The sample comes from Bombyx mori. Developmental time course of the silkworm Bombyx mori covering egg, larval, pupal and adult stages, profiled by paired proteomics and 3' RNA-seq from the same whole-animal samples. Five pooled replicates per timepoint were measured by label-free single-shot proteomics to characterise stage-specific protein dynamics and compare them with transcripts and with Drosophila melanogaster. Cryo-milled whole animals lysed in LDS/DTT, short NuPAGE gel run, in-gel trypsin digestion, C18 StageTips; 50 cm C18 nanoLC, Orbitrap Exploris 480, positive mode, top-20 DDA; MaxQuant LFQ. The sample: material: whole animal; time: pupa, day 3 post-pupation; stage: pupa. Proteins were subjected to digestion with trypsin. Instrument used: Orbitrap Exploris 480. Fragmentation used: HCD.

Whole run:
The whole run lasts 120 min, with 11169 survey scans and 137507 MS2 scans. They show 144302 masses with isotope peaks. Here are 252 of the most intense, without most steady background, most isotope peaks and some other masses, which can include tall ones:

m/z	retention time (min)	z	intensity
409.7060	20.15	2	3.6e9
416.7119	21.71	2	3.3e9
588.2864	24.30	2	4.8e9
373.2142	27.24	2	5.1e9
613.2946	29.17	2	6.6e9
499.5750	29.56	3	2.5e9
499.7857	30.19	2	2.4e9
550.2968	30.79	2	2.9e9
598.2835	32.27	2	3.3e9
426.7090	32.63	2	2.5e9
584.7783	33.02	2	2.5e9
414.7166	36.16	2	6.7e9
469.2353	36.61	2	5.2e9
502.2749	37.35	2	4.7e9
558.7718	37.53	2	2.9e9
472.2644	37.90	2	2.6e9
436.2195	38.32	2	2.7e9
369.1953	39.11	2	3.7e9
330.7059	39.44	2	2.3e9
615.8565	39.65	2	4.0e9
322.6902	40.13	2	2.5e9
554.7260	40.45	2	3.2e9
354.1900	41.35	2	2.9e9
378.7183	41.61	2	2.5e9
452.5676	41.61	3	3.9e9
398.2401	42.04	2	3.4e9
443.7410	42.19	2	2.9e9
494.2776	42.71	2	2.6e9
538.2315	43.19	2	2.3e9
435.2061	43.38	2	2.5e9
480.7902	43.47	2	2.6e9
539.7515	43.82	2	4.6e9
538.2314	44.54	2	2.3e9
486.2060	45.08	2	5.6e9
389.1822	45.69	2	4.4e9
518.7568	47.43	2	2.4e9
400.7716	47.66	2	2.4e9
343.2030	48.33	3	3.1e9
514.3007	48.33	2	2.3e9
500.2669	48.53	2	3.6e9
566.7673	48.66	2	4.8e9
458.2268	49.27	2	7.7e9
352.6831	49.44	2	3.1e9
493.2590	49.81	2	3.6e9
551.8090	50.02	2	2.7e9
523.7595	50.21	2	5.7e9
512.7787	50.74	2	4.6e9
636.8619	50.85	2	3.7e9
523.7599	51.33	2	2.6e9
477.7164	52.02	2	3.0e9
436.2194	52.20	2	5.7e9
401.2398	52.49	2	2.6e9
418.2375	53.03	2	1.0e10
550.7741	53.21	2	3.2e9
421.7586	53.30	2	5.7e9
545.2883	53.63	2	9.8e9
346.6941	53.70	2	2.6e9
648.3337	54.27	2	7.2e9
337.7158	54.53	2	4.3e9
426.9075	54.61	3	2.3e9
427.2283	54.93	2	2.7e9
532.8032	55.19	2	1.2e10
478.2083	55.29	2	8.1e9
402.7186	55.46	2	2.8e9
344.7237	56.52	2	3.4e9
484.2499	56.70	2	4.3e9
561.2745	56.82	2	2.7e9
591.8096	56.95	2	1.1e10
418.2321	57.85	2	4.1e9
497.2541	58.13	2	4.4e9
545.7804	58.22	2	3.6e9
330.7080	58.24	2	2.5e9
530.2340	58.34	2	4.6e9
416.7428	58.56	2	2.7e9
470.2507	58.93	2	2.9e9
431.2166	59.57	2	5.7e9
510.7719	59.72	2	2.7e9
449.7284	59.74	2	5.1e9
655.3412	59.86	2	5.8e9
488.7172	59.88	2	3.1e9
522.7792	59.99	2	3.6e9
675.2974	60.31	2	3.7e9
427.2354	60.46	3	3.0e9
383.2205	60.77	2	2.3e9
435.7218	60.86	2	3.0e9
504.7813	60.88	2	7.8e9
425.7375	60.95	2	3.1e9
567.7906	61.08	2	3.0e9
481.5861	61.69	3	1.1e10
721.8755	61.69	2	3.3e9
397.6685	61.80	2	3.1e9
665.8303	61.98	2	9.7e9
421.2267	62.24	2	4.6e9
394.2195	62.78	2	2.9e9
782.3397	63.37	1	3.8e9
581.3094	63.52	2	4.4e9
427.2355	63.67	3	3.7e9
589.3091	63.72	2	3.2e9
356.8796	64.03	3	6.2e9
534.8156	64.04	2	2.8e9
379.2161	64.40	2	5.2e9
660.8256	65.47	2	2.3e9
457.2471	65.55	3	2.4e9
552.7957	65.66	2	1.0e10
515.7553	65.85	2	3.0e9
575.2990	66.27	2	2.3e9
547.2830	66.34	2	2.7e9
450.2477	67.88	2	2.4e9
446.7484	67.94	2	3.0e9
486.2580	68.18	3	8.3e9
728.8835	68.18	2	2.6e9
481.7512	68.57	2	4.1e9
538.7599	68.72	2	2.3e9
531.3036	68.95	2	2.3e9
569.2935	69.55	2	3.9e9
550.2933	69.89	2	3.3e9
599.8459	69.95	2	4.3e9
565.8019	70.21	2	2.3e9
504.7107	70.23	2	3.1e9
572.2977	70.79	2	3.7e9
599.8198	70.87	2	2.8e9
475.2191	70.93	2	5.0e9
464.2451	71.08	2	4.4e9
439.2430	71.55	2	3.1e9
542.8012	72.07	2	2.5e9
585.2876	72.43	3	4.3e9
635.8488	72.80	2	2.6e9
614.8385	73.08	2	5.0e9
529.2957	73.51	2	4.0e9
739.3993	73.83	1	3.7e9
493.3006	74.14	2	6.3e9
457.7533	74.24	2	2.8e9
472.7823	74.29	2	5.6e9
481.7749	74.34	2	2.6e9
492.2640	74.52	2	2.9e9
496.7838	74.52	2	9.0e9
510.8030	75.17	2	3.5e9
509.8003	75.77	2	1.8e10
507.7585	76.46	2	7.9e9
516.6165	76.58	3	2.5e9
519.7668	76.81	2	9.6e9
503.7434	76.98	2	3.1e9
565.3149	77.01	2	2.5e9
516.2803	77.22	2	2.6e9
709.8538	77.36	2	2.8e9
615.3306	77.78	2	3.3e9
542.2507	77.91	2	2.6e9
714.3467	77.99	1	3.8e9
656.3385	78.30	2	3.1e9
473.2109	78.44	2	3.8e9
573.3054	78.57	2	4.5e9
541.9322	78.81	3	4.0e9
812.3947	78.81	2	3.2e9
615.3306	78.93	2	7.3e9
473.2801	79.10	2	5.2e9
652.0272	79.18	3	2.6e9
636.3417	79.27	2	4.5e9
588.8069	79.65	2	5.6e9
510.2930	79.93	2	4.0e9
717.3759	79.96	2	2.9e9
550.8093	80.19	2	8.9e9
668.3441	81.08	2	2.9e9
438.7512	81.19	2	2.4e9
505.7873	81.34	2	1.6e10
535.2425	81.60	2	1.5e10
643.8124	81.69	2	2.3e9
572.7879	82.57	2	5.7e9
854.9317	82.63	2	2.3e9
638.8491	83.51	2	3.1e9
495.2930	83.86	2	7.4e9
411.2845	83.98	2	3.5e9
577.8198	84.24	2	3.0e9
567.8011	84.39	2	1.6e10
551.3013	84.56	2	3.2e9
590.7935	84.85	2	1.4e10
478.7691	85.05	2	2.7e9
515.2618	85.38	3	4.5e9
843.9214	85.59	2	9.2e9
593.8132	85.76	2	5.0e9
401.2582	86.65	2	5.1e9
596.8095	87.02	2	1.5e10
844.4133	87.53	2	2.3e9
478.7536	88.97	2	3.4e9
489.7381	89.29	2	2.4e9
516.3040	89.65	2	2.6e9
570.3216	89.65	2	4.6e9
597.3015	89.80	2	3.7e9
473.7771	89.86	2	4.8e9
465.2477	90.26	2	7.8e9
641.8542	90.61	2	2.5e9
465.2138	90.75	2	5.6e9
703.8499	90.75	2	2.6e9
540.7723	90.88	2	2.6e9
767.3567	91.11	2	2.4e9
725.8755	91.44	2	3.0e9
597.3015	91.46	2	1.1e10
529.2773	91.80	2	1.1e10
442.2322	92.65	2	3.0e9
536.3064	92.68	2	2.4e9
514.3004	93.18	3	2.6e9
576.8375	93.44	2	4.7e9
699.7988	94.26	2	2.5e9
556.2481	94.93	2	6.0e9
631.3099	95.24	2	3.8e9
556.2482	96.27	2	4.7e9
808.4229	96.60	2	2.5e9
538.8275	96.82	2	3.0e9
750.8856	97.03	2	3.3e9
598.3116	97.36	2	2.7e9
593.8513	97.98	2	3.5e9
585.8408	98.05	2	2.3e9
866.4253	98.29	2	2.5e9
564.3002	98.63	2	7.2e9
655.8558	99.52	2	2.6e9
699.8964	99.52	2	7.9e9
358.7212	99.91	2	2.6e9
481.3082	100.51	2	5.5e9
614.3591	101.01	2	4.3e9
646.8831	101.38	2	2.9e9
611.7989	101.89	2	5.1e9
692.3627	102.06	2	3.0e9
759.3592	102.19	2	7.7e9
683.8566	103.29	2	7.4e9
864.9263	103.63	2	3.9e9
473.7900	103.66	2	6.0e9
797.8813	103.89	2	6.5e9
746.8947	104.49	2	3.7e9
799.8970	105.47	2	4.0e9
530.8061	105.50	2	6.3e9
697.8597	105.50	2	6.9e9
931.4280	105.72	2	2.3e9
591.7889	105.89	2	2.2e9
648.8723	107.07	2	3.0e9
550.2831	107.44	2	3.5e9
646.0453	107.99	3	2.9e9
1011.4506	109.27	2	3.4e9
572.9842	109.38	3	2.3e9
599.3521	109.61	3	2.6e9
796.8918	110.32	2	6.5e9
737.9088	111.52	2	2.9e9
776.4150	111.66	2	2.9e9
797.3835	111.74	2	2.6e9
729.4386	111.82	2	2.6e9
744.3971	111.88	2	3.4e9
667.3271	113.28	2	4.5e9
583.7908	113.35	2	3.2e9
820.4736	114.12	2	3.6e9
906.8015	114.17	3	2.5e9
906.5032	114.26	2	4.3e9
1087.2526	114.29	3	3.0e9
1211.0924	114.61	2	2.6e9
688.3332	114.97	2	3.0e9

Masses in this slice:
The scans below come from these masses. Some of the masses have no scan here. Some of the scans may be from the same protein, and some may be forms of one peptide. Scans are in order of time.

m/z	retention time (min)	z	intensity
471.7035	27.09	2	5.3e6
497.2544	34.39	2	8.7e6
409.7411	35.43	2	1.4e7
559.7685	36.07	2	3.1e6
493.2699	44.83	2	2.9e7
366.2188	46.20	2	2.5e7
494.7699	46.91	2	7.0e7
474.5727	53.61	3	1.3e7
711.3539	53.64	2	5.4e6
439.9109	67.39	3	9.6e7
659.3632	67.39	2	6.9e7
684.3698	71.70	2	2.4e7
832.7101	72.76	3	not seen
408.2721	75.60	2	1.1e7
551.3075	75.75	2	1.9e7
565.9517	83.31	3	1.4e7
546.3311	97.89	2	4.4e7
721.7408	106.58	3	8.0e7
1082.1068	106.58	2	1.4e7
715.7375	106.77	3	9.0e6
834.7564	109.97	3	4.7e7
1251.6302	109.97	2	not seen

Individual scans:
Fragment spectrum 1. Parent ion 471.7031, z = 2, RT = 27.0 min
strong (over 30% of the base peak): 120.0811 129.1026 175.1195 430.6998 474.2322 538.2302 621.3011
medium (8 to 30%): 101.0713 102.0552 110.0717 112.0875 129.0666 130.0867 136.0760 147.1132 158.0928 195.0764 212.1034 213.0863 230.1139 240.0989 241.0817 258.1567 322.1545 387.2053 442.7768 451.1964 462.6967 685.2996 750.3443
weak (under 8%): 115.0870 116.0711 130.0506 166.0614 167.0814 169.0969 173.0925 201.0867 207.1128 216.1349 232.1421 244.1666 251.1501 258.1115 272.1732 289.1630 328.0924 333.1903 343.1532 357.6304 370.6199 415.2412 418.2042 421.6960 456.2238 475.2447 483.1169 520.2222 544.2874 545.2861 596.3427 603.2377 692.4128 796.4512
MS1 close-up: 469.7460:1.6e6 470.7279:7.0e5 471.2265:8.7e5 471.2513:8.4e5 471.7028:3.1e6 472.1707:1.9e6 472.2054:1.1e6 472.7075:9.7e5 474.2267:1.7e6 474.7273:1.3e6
Peak annotations:
a1	101.0713
imm(E)	102.0552
imm(R-NH3)	112.0875
imm(F)	120.0811
y1-NH3	158.0928
y1	175.1195
a2	230.1139
b2-H2O	240.0989
b2-NH3	241.0817
b2	258.1115
y2-CH4SO	258.1567
y2	322.1545
y5++	343.1532
y3	451.1964
p-H2O++	462.6967
y4-CH4SO	474.2322
y4-H2O	520.2222
y4	538.2302
b5-H2O	603.2377
y5-CH4SO	621.3011
y5	685.2996
y6-CH4SO	750.3443
Candidates, best first:
  QEFSEM(ox)R [99%]
From: Mitochondrial matrix protein p33 (692953, Q2F5P6)

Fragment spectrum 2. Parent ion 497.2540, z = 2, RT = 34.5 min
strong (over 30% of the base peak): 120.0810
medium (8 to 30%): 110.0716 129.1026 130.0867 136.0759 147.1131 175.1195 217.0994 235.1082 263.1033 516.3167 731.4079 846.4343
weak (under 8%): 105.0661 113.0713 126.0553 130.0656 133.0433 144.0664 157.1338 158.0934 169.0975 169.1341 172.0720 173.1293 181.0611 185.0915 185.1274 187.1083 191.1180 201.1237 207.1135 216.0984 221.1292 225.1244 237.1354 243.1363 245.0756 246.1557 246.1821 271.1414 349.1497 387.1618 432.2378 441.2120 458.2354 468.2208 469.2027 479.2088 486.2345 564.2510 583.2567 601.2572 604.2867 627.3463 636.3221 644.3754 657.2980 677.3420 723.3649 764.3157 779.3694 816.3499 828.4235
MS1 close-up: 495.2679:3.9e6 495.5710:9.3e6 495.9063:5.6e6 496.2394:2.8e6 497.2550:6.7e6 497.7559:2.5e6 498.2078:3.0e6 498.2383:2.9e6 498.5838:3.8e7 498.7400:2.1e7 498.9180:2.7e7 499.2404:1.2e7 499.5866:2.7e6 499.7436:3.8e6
Peak annotations:
imm(F)	120.0810
y1-H2O	129.1026
y1-NH3	130.0867
y1	147.1131
internal GN	172.0720
internal SQ	216.0984
a2	235.1082
y2	246.1821
b2	263.1033
internal GNV	271.1414
internal SQGN	387.1618
y5	516.3167
y6-NH3	627.3463
y6	644.3754
y7	731.4079
y8-H2O	828.4235
y8	846.4343
Candidates, best first:
  FDSQGNVVK [99%]
From: Dihydrolipoamide acetyltransferase component of pyruvate dehydrogenase complex (A0A8R2AN54)

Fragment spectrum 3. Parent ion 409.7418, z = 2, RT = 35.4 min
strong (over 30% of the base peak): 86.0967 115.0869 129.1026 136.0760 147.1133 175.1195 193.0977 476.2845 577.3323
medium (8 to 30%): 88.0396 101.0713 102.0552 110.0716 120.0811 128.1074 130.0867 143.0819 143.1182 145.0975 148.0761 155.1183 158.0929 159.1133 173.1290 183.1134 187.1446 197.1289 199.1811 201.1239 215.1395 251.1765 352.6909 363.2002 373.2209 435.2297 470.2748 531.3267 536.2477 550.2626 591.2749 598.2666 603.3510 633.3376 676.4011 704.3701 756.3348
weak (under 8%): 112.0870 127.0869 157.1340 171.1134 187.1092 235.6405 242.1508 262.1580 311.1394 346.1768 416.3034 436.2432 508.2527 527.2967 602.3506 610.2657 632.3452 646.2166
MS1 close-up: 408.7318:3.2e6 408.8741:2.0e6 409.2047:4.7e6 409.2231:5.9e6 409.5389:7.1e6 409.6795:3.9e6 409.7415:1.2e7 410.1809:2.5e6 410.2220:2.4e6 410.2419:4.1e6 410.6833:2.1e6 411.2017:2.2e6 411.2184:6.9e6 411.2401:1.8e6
Peak annotations:
imm(L/I)	86.0967
imm(R-NH3)	112.0870
a2	115.0869
b2	143.0819
y1-NH3	158.0929
y1	175.1195
b3	242.1508
y3-NH3	346.1768
y3	363.2002
y4	476.2845
y5	577.3323
y6	676.4011
Candidates, best first:
  AAVTITSR [85%]
From: Dihydrolipoamide acetyltransferase component of pyruvate dehydrogenase complex (A0A8R2AN54)
Probable second peptide in the scan: SRYEYGPPTR, charge 3, m/z 409.21; its peaks: y3 373.2209, y4 470.2748, y5 527.2967, b4 536.2477, b6 756.3348

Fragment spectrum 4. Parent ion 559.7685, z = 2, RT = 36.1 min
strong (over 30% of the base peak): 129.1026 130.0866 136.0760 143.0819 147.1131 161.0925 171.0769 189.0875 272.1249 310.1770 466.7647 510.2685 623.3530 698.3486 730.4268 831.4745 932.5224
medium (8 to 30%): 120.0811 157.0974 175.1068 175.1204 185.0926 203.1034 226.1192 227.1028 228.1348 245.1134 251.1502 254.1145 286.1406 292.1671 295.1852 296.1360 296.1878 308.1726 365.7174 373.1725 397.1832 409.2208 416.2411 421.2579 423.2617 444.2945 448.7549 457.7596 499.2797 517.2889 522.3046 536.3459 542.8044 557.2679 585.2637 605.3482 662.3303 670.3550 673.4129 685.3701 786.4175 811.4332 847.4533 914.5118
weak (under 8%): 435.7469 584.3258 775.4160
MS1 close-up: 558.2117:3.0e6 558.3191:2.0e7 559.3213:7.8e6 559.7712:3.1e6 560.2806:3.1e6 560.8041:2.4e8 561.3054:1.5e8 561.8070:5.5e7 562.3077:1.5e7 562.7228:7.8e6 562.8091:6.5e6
Peak annotations: -
Candidates, best first: unknown

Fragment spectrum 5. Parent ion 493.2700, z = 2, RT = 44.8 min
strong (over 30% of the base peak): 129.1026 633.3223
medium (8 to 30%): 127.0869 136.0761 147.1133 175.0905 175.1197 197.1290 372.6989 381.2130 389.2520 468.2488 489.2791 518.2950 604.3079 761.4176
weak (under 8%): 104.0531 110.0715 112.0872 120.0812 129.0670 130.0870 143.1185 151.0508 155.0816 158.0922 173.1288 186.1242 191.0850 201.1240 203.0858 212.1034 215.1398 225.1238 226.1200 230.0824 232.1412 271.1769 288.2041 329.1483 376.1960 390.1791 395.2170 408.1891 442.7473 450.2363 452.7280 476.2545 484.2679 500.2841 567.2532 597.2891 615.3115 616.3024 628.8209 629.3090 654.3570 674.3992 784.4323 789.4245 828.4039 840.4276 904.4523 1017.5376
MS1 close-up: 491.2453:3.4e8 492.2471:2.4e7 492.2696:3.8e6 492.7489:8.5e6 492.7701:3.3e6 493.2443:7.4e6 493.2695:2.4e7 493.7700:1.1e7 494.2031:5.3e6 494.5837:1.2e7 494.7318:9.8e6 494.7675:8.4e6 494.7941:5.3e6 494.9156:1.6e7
Peak annotations:
imm(R-NH3)	112.0872
y1-NH3	158.0922
y1	175.1197
a2	197.1290
internal TI	215.1398
b2	225.1238
y2-NH3	271.1769
y2	288.2041
y6-NH3++	372.6989
y6++	381.2130
y3	389.2520
b4-H2O	450.2363
b4	468.2488
p-H2O++	484.2679
y4-H2O	500.2841
y4	518.2950
b5	597.2891
y5-H2O	615.3115
y5	633.3223
y6	761.4176
Candidates, best first:
  (pyro)-QLKDETIR [99%]
From: Mitochondrial matrix protein p33 (692953, Q2F5P6)
Probable second peptide in the scan: AMQELDGKDLGGSR, charge 3, m/z 492.91; its peaks: b2 203.0858, y4 376.1960, y5 489.2791, y6 604.3079, y8 789.4245, y9 904.4523, y10 1017.5376

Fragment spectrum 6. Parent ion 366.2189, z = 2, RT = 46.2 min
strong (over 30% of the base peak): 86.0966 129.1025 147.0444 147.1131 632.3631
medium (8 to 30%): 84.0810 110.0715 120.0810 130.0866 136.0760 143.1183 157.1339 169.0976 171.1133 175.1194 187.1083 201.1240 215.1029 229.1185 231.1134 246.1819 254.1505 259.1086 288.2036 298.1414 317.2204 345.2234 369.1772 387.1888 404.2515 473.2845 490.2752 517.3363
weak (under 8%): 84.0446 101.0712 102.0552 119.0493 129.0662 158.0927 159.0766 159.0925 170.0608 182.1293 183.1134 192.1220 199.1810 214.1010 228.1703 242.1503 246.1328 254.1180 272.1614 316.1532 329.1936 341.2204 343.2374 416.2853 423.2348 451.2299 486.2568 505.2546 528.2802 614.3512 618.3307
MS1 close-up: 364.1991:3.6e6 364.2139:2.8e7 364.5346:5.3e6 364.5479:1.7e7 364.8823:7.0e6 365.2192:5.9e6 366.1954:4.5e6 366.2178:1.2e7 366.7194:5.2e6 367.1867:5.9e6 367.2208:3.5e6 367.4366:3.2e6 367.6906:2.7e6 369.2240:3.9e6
Peak annotations:
imm(K-NH3)	84.0810
imm(L/I)	86.0966
y1-H2O	129.1025
y1-NH3	130.0866
internal AV-CO	143.1183
y1	147.1131
internal SA	159.0766
internal AV	171.1133
internal LS-H2O	183.1134
a2	187.1083
internal LS	201.1240
b2	215.1029
y2-H2O	228.1703
internal DL	229.1185
y2	246.1819
internal LSA-H2O	254.1505
internal LSA	272.1614
internal DLS-H2O	298.1414
internal DLS	316.1532
y3	317.2204
internal DLSA	387.1888
y4	404.2515
b5	486.2568
y5	517.3363
y6-H2O	614.3512
y6	632.3631
Candidates, best first:
  VDLSAVK [95%]
From: Dihydrolipoamide acetyltransferase component of pyruvate dehydrogenase complex (A0A8R2AN54)

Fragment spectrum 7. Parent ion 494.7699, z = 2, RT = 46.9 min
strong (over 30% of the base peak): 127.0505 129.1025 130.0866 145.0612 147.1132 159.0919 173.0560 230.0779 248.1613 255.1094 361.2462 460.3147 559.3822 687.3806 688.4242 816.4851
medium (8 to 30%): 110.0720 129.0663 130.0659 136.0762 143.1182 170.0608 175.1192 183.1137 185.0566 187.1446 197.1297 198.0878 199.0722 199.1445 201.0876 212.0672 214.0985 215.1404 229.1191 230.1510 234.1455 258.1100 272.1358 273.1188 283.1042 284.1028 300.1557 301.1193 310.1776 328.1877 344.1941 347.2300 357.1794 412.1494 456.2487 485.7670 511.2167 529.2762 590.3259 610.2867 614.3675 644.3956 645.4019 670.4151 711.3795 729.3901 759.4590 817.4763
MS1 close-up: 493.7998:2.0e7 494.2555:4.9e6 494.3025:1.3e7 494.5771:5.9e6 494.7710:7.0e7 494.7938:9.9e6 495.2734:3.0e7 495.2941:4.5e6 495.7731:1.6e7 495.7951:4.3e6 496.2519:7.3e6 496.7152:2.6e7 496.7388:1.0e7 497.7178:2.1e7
Peak annotations:
internal GA	129.0663
y1-H2O	129.1025
y1-NH3	130.0866
a2	145.0612
y1	147.1132
b2	173.0560
internal LT-CO	187.1446
internal LT-H2O	197.1297
internal VV	199.1445
internal AE	201.0876
b3-H2O	212.0672
internal LT	215.1404
internal EV	229.1191
b3	230.0779
y2-H2O	230.1510
y2	248.1613
internal GAE	258.1100
b4-H2O	283.1042
internal AEV	300.1557
internal EVV-H2O	310.1776
internal EVV	328.1877
internal GAEV	357.1794
y3	361.2462
b5-H2O	412.1494
y4	460.3147
p-H2O++	485.7670
b6-H2O	511.2167
y5	559.3822
b7-H2O	610.2867
y6-H2O	670.4151
y6	688.4242
y7	759.4590
y8	816.4851
Candidates, best first:
  GDGAEVVLTK [99%]
From: Mitochondrial matrix protein p33 (692953, Q2F5P6)

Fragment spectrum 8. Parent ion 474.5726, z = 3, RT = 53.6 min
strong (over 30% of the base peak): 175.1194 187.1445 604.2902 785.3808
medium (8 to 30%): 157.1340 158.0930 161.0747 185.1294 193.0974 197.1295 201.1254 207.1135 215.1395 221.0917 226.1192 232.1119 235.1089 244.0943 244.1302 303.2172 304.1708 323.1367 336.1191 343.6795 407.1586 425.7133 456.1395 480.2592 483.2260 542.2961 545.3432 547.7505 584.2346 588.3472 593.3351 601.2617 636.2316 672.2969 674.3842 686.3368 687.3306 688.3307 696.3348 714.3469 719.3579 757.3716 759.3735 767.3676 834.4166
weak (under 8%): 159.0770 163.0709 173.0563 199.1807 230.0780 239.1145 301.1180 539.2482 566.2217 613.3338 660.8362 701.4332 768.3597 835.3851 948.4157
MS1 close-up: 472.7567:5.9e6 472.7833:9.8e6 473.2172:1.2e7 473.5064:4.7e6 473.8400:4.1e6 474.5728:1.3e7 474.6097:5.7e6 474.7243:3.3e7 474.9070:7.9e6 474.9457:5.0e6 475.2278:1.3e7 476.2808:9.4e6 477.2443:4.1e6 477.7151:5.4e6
Peak annotations:
y1-NH3	158.0930
y1	175.1194
a2	187.1445
b2-H2O	197.1295
b2	215.1395
y3++	226.1192
internal DQ	244.0943
y4++	304.1708
y6++	425.7133
y7++	483.2260
y8++	547.7505
y9++	604.2902
y10++	660.8362
y7-NH3	948.4157
Candidates, best first:
  TLLEDQDRFER [99%]
From: acetate--CoA ligase (101746722, A0A8R2GA21)

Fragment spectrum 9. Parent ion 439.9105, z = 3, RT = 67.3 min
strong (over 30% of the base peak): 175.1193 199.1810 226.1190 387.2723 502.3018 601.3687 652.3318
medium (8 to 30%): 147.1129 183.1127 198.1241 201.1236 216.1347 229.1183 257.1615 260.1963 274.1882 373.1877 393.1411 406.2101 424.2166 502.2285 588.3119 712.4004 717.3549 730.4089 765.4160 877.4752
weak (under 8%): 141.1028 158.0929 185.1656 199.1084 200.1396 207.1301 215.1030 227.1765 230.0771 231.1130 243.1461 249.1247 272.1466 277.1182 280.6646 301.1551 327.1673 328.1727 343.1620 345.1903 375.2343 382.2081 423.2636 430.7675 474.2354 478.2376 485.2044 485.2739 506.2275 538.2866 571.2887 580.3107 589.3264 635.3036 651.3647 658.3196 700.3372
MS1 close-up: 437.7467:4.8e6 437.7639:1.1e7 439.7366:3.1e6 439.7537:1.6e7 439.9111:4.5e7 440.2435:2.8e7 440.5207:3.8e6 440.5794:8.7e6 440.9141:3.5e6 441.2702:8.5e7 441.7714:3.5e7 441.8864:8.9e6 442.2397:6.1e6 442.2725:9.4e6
Peak annotations:
y1-NH3	158.0929
y1	175.1193
b2-H2O	198.1241
b2-NH3	199.1084
internal EV-CO	201.1236
internal VD	215.1030
b2	216.1347
internal PQ	226.1190
internal EV	229.1183
internal FE-CO	249.1247
y2-NH3	257.1615
y2	274.1882
internal FE	277.1182
internal PQF	373.1877
y3	387.2723
b4-NH3	424.2166
y4-NH3	485.2739
internal PQFE	502.2285
y4	502.3018
b5-NH3	571.2887
b5	588.3119
y5	601.3687
b6-NH3	700.3372
y6-H2O	712.4004
b6	717.3549
y6	730.4089
y7	877.4752
Candidates, best first:
  SKPQFEVDLVR [98%]
From: Mitochondrial matrix protein p33 (692953, Q2F5P6)

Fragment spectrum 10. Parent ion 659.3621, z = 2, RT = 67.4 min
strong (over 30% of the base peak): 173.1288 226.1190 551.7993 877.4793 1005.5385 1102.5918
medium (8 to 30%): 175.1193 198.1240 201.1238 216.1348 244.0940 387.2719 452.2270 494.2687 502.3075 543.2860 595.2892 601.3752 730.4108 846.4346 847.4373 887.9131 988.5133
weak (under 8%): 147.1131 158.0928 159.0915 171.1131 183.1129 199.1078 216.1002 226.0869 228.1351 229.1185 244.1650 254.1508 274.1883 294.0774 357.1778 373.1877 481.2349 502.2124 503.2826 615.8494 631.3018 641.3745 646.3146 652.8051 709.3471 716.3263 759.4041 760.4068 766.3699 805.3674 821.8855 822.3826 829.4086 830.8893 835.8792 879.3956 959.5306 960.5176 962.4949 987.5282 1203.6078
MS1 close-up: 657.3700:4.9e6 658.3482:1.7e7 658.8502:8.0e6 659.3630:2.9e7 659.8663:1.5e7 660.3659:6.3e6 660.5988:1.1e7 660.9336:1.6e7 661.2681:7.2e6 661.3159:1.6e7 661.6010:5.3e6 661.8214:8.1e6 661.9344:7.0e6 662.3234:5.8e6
The same neutral mass as scan 9, at another charge and at about the same time. The peaks in common include that scan's b2, y1, y2, y3, y6 and y7.
Peak annotations:
y1-NH3	158.0928
y1	175.1193
b2-H2O	198.1240
b2-NH3	199.1078
b2	216.1348
internal PQ	226.1190
y2	274.1883
internal PQF	373.1877
y3	387.2719
y8-H2O++	494.2687
y9-NH3++	543.2860
y9++	551.7993
y10++	615.8494
internal PQFEVD	716.3263
y6	730.4108
y7	877.4793
y8-H2O	987.5282
y8-NH3	988.5133
y8	1005.5385
y9	1102.5918
Candidates, best first:
  SKPQFEVDLVR [99%]
From: Mitochondrial matrix protein p33 (692953, Q2F5P6)
Probable second peptide in the scan: IDQISIQEVDR, charge 2, m/z 658.35; its peaks: b2 229.1185, b3 357.1778, y5 646.3146, y6 759.4041, y7 846.4346

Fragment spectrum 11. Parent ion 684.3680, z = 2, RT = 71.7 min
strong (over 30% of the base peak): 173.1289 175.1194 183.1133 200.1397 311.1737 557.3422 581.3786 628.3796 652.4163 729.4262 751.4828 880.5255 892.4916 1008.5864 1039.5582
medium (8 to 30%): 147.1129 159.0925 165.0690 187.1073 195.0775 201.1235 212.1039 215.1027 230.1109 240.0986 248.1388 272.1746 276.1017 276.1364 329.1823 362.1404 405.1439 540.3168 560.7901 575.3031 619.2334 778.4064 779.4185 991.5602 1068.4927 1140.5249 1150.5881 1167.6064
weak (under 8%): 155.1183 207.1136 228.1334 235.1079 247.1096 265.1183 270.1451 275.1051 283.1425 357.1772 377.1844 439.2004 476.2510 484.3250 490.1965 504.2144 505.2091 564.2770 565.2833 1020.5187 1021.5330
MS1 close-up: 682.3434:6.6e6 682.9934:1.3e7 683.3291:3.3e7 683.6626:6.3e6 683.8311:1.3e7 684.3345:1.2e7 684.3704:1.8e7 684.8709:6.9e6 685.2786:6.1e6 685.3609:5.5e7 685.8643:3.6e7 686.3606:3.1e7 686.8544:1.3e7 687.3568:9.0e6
Peak annotations:
a2	173.1289
y1	175.1194
b2-H2O	183.1133
b2	201.1235
internal YT-H2O	247.1096
internal QF-CO	248.1388
internal YT	265.1183
internal TAP	270.1451
internal QF	276.1364
b3-H2O	311.1737
b3	329.1823
internal TQF	377.1844
internal QFY	439.2004
b4	476.2510
y5-NH3	540.3168
y5	557.3422
y10-H2O++	575.3031
y6	628.3796
y7	729.4262
y8	892.4916
y9	1039.5582
y10-NH3	1150.5881
y10	1167.6064
Candidates, best first:
  VTQFYTAPTAIR [99%]
From: acetate--CoA ligase (101746722, A0A8R2GA21)
Probable second peptide in the scan: DVM(ox)QEVAPPIVR, charge 2, m/z 685.36; its peaks: b2 215.1027, b3 362.1404, y4 484.3250, b4 490.1965, y5 581.3786, y6 652.4163, y7 751.4828, y8 880.5255, y9 1008.5864

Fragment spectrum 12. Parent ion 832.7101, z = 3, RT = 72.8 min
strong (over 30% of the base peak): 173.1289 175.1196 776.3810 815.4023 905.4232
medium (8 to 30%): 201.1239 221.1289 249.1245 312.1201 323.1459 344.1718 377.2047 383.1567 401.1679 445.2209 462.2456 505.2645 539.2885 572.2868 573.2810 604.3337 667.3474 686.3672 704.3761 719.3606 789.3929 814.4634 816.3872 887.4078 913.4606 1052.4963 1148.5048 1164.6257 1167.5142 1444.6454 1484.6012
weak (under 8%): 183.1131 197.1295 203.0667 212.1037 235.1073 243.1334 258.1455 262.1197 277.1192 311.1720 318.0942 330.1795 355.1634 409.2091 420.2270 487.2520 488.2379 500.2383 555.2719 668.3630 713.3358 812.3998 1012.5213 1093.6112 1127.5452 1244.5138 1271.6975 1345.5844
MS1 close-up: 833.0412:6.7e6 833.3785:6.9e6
Peak annotations:
a2	173.1289
b2-H2O	183.1131
b2	201.1239
internal DS	203.0667
internal TF-CO	221.1289
internal TF	249.1245
y2-H2O	258.1455
internal FN	262.1197
internal FE	277.1192
internal DSD	318.0942
b3-H2O	330.1795
y3	377.2047
internal EGDV	401.1679
y4-H2O	487.2520
y4-NH3	488.2379
y4	505.2645
b10-H2O++	555.2719
y5	604.3337
y6	719.3606
y7	776.3810
b7	812.3998
y8-H2O	887.4078
y8	905.4232
b8	913.4606
b9	1012.5213
y9	1052.4963
b10	1127.5452
y20++	1148.5048
y10	1167.5142
b13	1444.6454
y13	1484.6012
Candidates, best first:
  VTFNVNHTVDSDDFEGDVQTEK [99%]
From: Mitochondrial matrix protein p33 (692953, Q2F5P6)

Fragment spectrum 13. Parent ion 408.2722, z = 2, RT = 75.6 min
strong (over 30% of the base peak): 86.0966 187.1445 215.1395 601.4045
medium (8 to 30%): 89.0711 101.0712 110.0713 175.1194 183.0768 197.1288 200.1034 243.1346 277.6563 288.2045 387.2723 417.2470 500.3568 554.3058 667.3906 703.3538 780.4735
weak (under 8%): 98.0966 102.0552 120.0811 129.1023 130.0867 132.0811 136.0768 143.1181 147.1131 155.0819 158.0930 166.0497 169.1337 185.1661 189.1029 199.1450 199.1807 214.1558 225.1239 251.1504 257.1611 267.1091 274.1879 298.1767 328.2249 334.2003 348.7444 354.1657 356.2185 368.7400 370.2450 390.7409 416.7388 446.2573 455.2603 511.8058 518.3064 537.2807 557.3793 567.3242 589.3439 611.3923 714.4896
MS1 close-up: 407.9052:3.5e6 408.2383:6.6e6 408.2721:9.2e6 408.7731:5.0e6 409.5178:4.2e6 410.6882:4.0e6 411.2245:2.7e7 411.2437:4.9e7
Peak annotations:
imm(L/I)	86.0966
y1-NH3	158.0930
y1	175.1194
a2	187.1445
b2-H2O	197.1288
b2	215.1395
y2-NH3	257.1611
y2	274.1879
b3-H2O	298.1767
internal LTL	328.2249
y6-H2O++	348.7444
y3-NH3	370.2450
y3	387.2723
y4	500.3568
y5	601.4045
y6	714.4896
Candidates, best first:
  TLTLLVR [99%]
From: acetate--CoA ligase (101746722, A0A8R2GA21)
Probable second peptide in the scan: AQLELLHELR, charge 3, m/z 407.90; its peaks: b2 200.1034, y2 288.2045, y3 417.2470, y4 554.3058, y5 667.3906, y6 780.4735

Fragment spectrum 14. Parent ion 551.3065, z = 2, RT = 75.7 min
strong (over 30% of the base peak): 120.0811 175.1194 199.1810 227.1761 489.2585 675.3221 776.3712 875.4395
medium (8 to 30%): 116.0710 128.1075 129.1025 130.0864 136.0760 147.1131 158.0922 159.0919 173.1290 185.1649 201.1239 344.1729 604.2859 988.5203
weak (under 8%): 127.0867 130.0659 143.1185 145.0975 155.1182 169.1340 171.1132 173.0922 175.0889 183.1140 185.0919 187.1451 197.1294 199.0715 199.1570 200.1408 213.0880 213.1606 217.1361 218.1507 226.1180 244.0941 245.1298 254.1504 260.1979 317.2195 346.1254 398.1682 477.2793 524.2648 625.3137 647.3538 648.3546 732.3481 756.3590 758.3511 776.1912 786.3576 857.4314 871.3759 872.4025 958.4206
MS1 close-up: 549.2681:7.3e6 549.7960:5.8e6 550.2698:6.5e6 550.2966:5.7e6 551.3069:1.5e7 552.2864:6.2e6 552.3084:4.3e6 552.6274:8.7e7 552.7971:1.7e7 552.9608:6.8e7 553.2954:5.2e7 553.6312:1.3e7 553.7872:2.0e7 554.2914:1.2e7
Peak annotations:
internal TA-CO	145.0975
y1-NH3	158.0922
imm(W)	159.0919
internal TA	173.0922
internal VT-CO	173.1290
y1	175.1194
internal VT-H2O	183.1140
internal LV-CO	185.1649
a2	199.1810
internal VT	201.1239
internal LV	213.1606
b2	227.1761
internal ADG	244.0941
y2-NH3	344.1729
y4	489.2585
y5	604.2859
y6	675.3221
y7	776.3712
y8-H2O	857.4314
y8	875.4395
y9	988.5203
Candidates, best first:
  LLVTADGAWR [99%]
From: acetate--CoA ligase (101746722, A0A8R2GA21)

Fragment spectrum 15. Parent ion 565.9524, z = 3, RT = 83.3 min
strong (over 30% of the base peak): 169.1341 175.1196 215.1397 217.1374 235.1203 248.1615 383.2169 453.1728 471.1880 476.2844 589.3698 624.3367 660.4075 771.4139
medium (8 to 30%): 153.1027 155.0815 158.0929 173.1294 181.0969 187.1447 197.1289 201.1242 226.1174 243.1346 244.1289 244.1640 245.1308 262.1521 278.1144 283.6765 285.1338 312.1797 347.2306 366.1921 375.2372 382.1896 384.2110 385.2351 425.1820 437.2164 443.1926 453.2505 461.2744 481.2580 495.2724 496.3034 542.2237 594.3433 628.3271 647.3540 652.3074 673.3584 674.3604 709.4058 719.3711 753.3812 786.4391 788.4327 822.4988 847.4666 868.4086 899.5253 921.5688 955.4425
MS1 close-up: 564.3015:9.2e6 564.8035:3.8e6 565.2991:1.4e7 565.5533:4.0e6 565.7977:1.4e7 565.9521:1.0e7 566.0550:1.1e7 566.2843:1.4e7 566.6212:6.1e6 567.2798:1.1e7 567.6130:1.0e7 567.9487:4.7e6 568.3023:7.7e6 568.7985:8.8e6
Peak annotations:
y2	248.1615
y3	347.2306
y4	461.2744
b4	495.2724
b5	594.3433
y5	624.3367
y6	753.3812
y7	868.4086
y8	955.4425
Candidates, best first:
  IPHFVFSDEYNVTK [90%]
From: Dihydrolipoamide acetyltransferase component of pyruvate dehydrogenase complex (A0A8R2AN54)

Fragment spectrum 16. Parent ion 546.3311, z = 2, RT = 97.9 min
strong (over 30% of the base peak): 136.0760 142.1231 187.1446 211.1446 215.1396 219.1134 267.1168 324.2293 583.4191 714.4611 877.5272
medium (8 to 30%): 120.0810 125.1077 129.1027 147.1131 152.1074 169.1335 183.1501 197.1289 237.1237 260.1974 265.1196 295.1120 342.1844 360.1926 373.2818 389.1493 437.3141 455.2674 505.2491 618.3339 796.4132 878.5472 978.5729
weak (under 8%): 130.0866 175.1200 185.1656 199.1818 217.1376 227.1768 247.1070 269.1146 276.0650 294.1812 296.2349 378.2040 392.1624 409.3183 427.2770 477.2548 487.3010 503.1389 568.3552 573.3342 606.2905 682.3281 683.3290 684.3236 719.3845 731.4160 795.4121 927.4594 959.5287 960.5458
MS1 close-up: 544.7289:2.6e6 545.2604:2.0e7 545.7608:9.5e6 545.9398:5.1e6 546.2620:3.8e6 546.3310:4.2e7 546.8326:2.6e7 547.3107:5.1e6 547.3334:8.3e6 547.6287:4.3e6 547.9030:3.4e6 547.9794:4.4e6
Peak annotations:
y1-H2O	129.1027
y1-NH3	130.0866
imm(Y)	136.0760
y1	147.1131
internal PI-CO	183.1501
a2	187.1446
b2-H2O	197.1289
internal II-CO	199.1818
internal PI	211.1446
b2	215.1396
internal II	227.1768
internal TY-CO	237.1237
internal TY-H2O	247.1070
y2	260.1974
internal TY	265.1196
internal YM-CO	267.1168
internal YM	295.1120
internal PII	324.2293
internal MPI	342.1844
b3-H2O	360.1926
y3	373.2818
b3	378.2040
internal YMP	392.1624
internal PIII	437.3141
internal MPII	455.2674
internal YMPI	505.2491
y5	583.4191
y6	714.4611
b6	719.3845
y7	877.5272
y8	978.5729
Candidates, best first:
  LTYMPIIIK [99%]
From: Dihydrolipoamide acetyltransferase component of pyruvate dehydrogenase complex (A0A8R2AN54)

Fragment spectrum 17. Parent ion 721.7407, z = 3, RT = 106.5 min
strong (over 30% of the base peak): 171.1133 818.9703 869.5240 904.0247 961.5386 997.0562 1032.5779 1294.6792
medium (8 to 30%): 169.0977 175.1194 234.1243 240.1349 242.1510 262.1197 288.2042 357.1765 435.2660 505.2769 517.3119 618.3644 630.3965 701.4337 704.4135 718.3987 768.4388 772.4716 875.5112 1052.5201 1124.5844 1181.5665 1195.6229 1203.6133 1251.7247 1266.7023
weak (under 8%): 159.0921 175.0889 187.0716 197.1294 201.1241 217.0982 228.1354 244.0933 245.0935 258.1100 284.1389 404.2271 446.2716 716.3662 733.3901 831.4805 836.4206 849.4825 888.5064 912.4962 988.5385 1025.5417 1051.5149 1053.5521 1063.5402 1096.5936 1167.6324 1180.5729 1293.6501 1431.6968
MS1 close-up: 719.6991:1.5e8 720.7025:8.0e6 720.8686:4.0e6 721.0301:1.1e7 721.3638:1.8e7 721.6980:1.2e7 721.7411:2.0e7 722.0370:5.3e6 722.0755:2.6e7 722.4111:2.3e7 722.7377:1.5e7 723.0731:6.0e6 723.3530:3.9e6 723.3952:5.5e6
Peak annotations:
imm(W)	159.0921
internal PA	169.0977
b2	171.1133
y1	175.1194
internal AD	187.0716
internal VP	197.1294
internal PAA	240.1349
b3	242.1510
internal ADG	244.0933
internal AAD	258.1100
internal PW	284.1389
y2	288.2042
b4	357.1765
y9++	435.2660
y4	446.2716
b10++	505.2769
y5	517.3119
y6	630.3965
y7	701.4337
y13++	704.4135
y8	772.4716
y15++	818.9703
y9	869.5240
y16++	875.5112
y17++	904.0247
b9	912.4962
y18++	961.5386
y19-NH3++	988.5385
y19++	997.0562
y20++	1032.5779
a11	1167.6324
b11	1195.6229
y12	1251.7247
Candidates, best first:
  VAADGLTQRPWVPAALASALR [99%]
From: Krueppel homolog 2 (A0A8R2AL93)
Probable second peptide in the scan: NFELNIHLEGNFDLTGATR, charge 3, m/z 721.03; its peaks: b2 262.1197, y4 404.2271, y7 733.3901, y10 1051.5149, y12 1293.6501

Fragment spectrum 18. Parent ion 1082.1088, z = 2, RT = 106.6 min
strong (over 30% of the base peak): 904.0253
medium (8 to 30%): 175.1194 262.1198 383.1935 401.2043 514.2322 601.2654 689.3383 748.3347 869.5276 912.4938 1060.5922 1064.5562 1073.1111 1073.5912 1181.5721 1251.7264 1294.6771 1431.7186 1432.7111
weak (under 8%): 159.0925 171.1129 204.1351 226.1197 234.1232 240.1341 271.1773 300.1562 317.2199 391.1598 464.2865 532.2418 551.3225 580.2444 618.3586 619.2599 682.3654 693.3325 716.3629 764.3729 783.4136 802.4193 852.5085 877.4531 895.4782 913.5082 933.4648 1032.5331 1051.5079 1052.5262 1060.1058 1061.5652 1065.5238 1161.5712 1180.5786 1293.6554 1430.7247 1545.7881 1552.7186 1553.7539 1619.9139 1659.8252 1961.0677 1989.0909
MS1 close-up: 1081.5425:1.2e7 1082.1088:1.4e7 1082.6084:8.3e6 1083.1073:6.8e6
The same neutral mass as scan 17, in a different charge state and at about the same time. Recurring here: that scan's b2, b9, y1, y9, y12 and y17++.
Peak annotations:
imm(W)	159.0925
b2	171.1129
y1	175.1194
internal PAA	240.1341
y2-NH3	271.1773
y9-NH3	852.5085
y9	869.5276
b9-NH3	895.4782
y17++	904.0253
b9	912.4938
p-H2O++	1073.1111
p-NH3++	1073.5912
y12	1251.7264
b12	1294.6771
y15-NH3	1619.9139
b20	1989.0909
Candidates, best first:
  VAADGLTQRPWVPAALASALR [90%]
From: Krueppel homolog 2 (A0A8R2AL93)
Probable second peptide in the scan: AANDAHIALTTGPQESDPMYEVMIGGWGNAK, charge 3, m/z 1082.17; its peaks: y7 689.3383, b7 693.3325, b8 764.3729, y8 802.4193, b9 877.4531, y9 933.4648, y10 1032.5331, y11 1161.5712

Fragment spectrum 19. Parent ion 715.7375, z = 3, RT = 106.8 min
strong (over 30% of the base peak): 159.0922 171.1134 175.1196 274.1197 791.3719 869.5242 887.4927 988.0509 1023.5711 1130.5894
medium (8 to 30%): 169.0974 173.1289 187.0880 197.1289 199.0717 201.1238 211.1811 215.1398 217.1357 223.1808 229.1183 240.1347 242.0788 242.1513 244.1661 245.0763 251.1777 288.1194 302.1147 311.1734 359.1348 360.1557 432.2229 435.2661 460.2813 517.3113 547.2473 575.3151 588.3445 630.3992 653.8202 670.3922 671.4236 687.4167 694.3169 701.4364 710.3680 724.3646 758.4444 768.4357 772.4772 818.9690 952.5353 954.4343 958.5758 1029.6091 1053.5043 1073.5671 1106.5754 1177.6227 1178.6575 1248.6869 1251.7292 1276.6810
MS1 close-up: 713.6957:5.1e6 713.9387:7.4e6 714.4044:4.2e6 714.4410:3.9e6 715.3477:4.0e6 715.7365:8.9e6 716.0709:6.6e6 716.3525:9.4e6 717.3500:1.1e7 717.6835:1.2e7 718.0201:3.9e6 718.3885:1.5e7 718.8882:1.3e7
Compared with scan 17, the neutral mass is about 18.01 Da lighter. Recurring here: that scan's y5, y6, y7, y8, y9, y9++, y12 and y15++. Moved by the same mass, divided by the ion's charge: that scan's b11 to 1177.6227, y18++ to 952.5353, y19++ to 988.0509, y20++ to 1023.5711.
Peak annotations:
imm(W)	159.0922
internal PA	169.0974
b2	171.1134
y1	175.1196
internal VP	197.1289
internal LT	215.1398
internal PAA	240.1347
b3	242.1513
y9++	435.2661
y5	517.3113
y6	630.3992
y7	701.4364
y8	772.4772
y15++	818.9690
y9	869.5242
y18++	952.5353
y19++	988.0509
y20++	1023.5711
b11	1177.6227
a12	1248.6869
y12	1251.7292
b12	1276.6810
Candidates, best first:
  VAAD(-h2o)GLTQRPWVPAALASALR [85%]
From: Krueppel homolog 2 (A0A8R2AL93)

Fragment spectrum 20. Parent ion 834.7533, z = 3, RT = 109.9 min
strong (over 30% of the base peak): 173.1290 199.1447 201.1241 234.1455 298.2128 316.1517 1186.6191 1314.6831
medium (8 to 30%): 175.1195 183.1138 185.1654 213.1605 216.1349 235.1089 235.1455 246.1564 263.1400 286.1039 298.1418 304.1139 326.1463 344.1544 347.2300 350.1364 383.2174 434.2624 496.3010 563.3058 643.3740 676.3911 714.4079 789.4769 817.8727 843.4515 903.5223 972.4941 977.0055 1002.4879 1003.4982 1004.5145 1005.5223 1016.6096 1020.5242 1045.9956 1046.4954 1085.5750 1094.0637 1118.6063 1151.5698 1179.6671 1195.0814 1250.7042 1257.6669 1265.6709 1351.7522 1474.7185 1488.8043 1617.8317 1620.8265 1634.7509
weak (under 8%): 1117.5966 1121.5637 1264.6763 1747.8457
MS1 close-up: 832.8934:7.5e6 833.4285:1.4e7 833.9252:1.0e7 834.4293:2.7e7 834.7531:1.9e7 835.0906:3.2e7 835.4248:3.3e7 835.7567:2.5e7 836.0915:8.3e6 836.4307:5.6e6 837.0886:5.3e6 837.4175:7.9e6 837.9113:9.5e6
Peak annotations:
a2	173.1290
b2-H2O	183.1138
b2	201.1241
y2-H2O	216.1349
y2	234.1455
b3-H2O	298.1418
b3	316.1517
y3	347.2300
internal SDF	350.1364
y4	434.2624
y5	563.3058
y6	676.3911
y7	789.4769
y8	903.5223
y17++	977.0055
y9	1016.6096
y18++	1020.5242
y19++	1094.0637
y20++	1151.5698
y10	1179.6671
y21++	1195.0814
y11	1250.7042
y12	1351.7522
y13	1488.8043
Candidates, best first:
  LSDFSTAYEHTAYINLLESISK [99%]
From: Mitochondrial matrix protein p33 (692953, Q2F5P6)
Probable second peptide in the scan: VVVLSGAGALC(cam)C(cam)GATLEEAFLHAR, charge 3, m/z 834.43; its peaks: y1 175.1195, b2 199.1447, y2 246.1564, b3 298.2128, y3 383.2174, y4 496.3010, y5 643.3740, y6 714.4079, y7 843.4515, y8 972.4941, y9 1085.5750, y10 1186.6191, y11 1257.6669, y12 1314.6831, y13 1474.7185, y14 1634.7509

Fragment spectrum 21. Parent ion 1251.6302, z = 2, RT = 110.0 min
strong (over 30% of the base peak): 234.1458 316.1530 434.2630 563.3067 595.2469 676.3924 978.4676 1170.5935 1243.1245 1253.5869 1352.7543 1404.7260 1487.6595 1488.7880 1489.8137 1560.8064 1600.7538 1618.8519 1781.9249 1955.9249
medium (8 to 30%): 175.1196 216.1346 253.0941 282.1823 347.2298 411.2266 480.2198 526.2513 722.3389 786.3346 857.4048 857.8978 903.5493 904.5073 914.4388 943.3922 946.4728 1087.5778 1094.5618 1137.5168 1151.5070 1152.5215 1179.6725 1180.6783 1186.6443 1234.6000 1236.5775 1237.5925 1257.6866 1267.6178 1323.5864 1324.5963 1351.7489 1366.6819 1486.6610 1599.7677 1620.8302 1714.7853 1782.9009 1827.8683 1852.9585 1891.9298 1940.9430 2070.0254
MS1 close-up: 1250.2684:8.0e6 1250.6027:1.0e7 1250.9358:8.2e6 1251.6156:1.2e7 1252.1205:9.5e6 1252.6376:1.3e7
Same neutral mass as scan 20, at another charge and at about the same time. The peaks in common include scan 20's y2, y3, y4, y5, y6, y10, y12 and y13.
Peak annotations:
y2-H2O	216.1346
y2	234.1458
b3	316.1530
y3	347.2298
y4	434.2630
y5	563.3067
y6	676.3924
b7	722.3389
b15++	857.4048
b10	1151.5070
y10	1179.6725
y10 isotope	1180.6783
p-NH3++	1243.1245
b12	1323.5864
b12 isotope	1324.5963
y12	1351.7489
y12 isotope	1352.7543
b13	1486.6610
y13	1488.7880
b14	1599.7677
Candidates, best first:
  LSDFSTAYEHTAYINLLESISK [99%]
From: Mitochondrial matrix protein p33 (692953, Q2F5P6)
Probable second peptide in the scan: DNIHDFSNPLIVAYYDVDYTK, charge 2, m/z 1251.60; its peaks: y3 411.2266, b4 480.2198, y4 526.2513, b5 595.2469, b8 943.3922, y9 1137.5168, y10 1236.5775

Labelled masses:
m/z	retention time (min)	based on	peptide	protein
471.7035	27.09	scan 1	QEFSEM(ox)R	Mitochondrial matrix protein p33 (Q2F5P6)
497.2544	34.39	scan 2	FDSQGNVVK	Dihydrolipoamide acetyltransferase component of pyruvate dehydrogenase complex (A0A8R2AN54)
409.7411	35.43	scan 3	AAVTITSR	Dihydrolipoamide acetyltransferase component of pyruvate dehydrogenase complex (A0A8R2AN54)
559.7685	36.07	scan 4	unknown	-
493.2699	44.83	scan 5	(pyro)-QLKDETIR	Mitochondrial matrix protein p33 (Q2F5P6)
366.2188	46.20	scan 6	VDLSAVK	Dihydrolipoamide acetyltransferase component of pyruvate dehydrogenase complex (A0A8R2AN54)
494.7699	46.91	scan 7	GDGAEVVLTK	Mitochondrial matrix protein p33 (Q2F5P6)
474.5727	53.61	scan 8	TLLEDQDRFER	acetate--CoA ligase (A0A8R2GA21)
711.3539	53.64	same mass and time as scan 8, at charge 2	TLLEDQDRFER	acetate--CoA ligase (A0A8R2GA21)
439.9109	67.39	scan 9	SKPQFEVDLVR	Mitochondrial matrix protein p33 (Q2F5P6)
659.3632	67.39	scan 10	SKPQFEVDLVR	Mitochondrial matrix protein p33 (Q2F5P6)
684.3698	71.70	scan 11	VTQFYTAPTAIR	acetate--CoA ligase (A0A8R2GA21)
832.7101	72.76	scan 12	VTFNVNHTVDSDDFEGDVQTEK	Mitochondrial matrix protein p33 (Q2F5P6)
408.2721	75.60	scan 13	TLTLLVR	acetate--CoA ligase (A0A8R2GA21)
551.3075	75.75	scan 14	LLVTADGAWR	acetate--CoA ligase (A0A8R2GA21)
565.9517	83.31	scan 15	IPHFVFSDEYNVTK	Dihydrolipoamide acetyltransferase component of pyruvate dehydrogenase complex (A0A8R2AN54)
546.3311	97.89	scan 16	LTYMPIIIK	Dihydrolipoamide acetyltransferase component of pyruvate dehydrogenase complex (A0A8R2AN54)
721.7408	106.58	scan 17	VAADGLTQRPWVPAALASALR	Krueppel homolog 2 (A0A8R2AL93)
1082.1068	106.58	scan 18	VAADGLTQRPWVPAALASALR	Krueppel homolog 2 (A0A8R2AL93)
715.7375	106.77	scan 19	VAAD(-h2o)GLTQRPWVPAALASALR	Krueppel homolog 2 (A0A8R2AL93)
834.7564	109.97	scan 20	LSDFSTAYEHTAYINLLESISK	Mitochondrial matrix protein p33 (Q2F5P6)
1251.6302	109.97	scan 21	LSDFSTAYEHTAYINLLESISK	Mitochondrial matrix protein p33 (Q2F5P6)

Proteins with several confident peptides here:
- Scans 1, 5, 7, 9, 10, 12, 20 and 21: 6 peptides of Mitochondrial matrix protein p33 (692953, Q2F5P6). These scans cover residues 128-185 and 261-282 of its 287 residues.
- Scans 2, 3, 6, 15 and 16: 5 peptides of Dihydrolipoamide acetyltransferase component of pyruvate dehydrogenase complex (A0A8R2AN54). These scans cover residues 102-109, 185-191, 266-279, 298-306 and 425-433 of its 474 residues.
- Scans 8, 11, 13 and 14: 4 peptides of acetate--CoA ligase (101746722, A0A8R2GA21). These scans cover residues 187-196, 372-383, 537-547 and 639-645 of its 714 residues.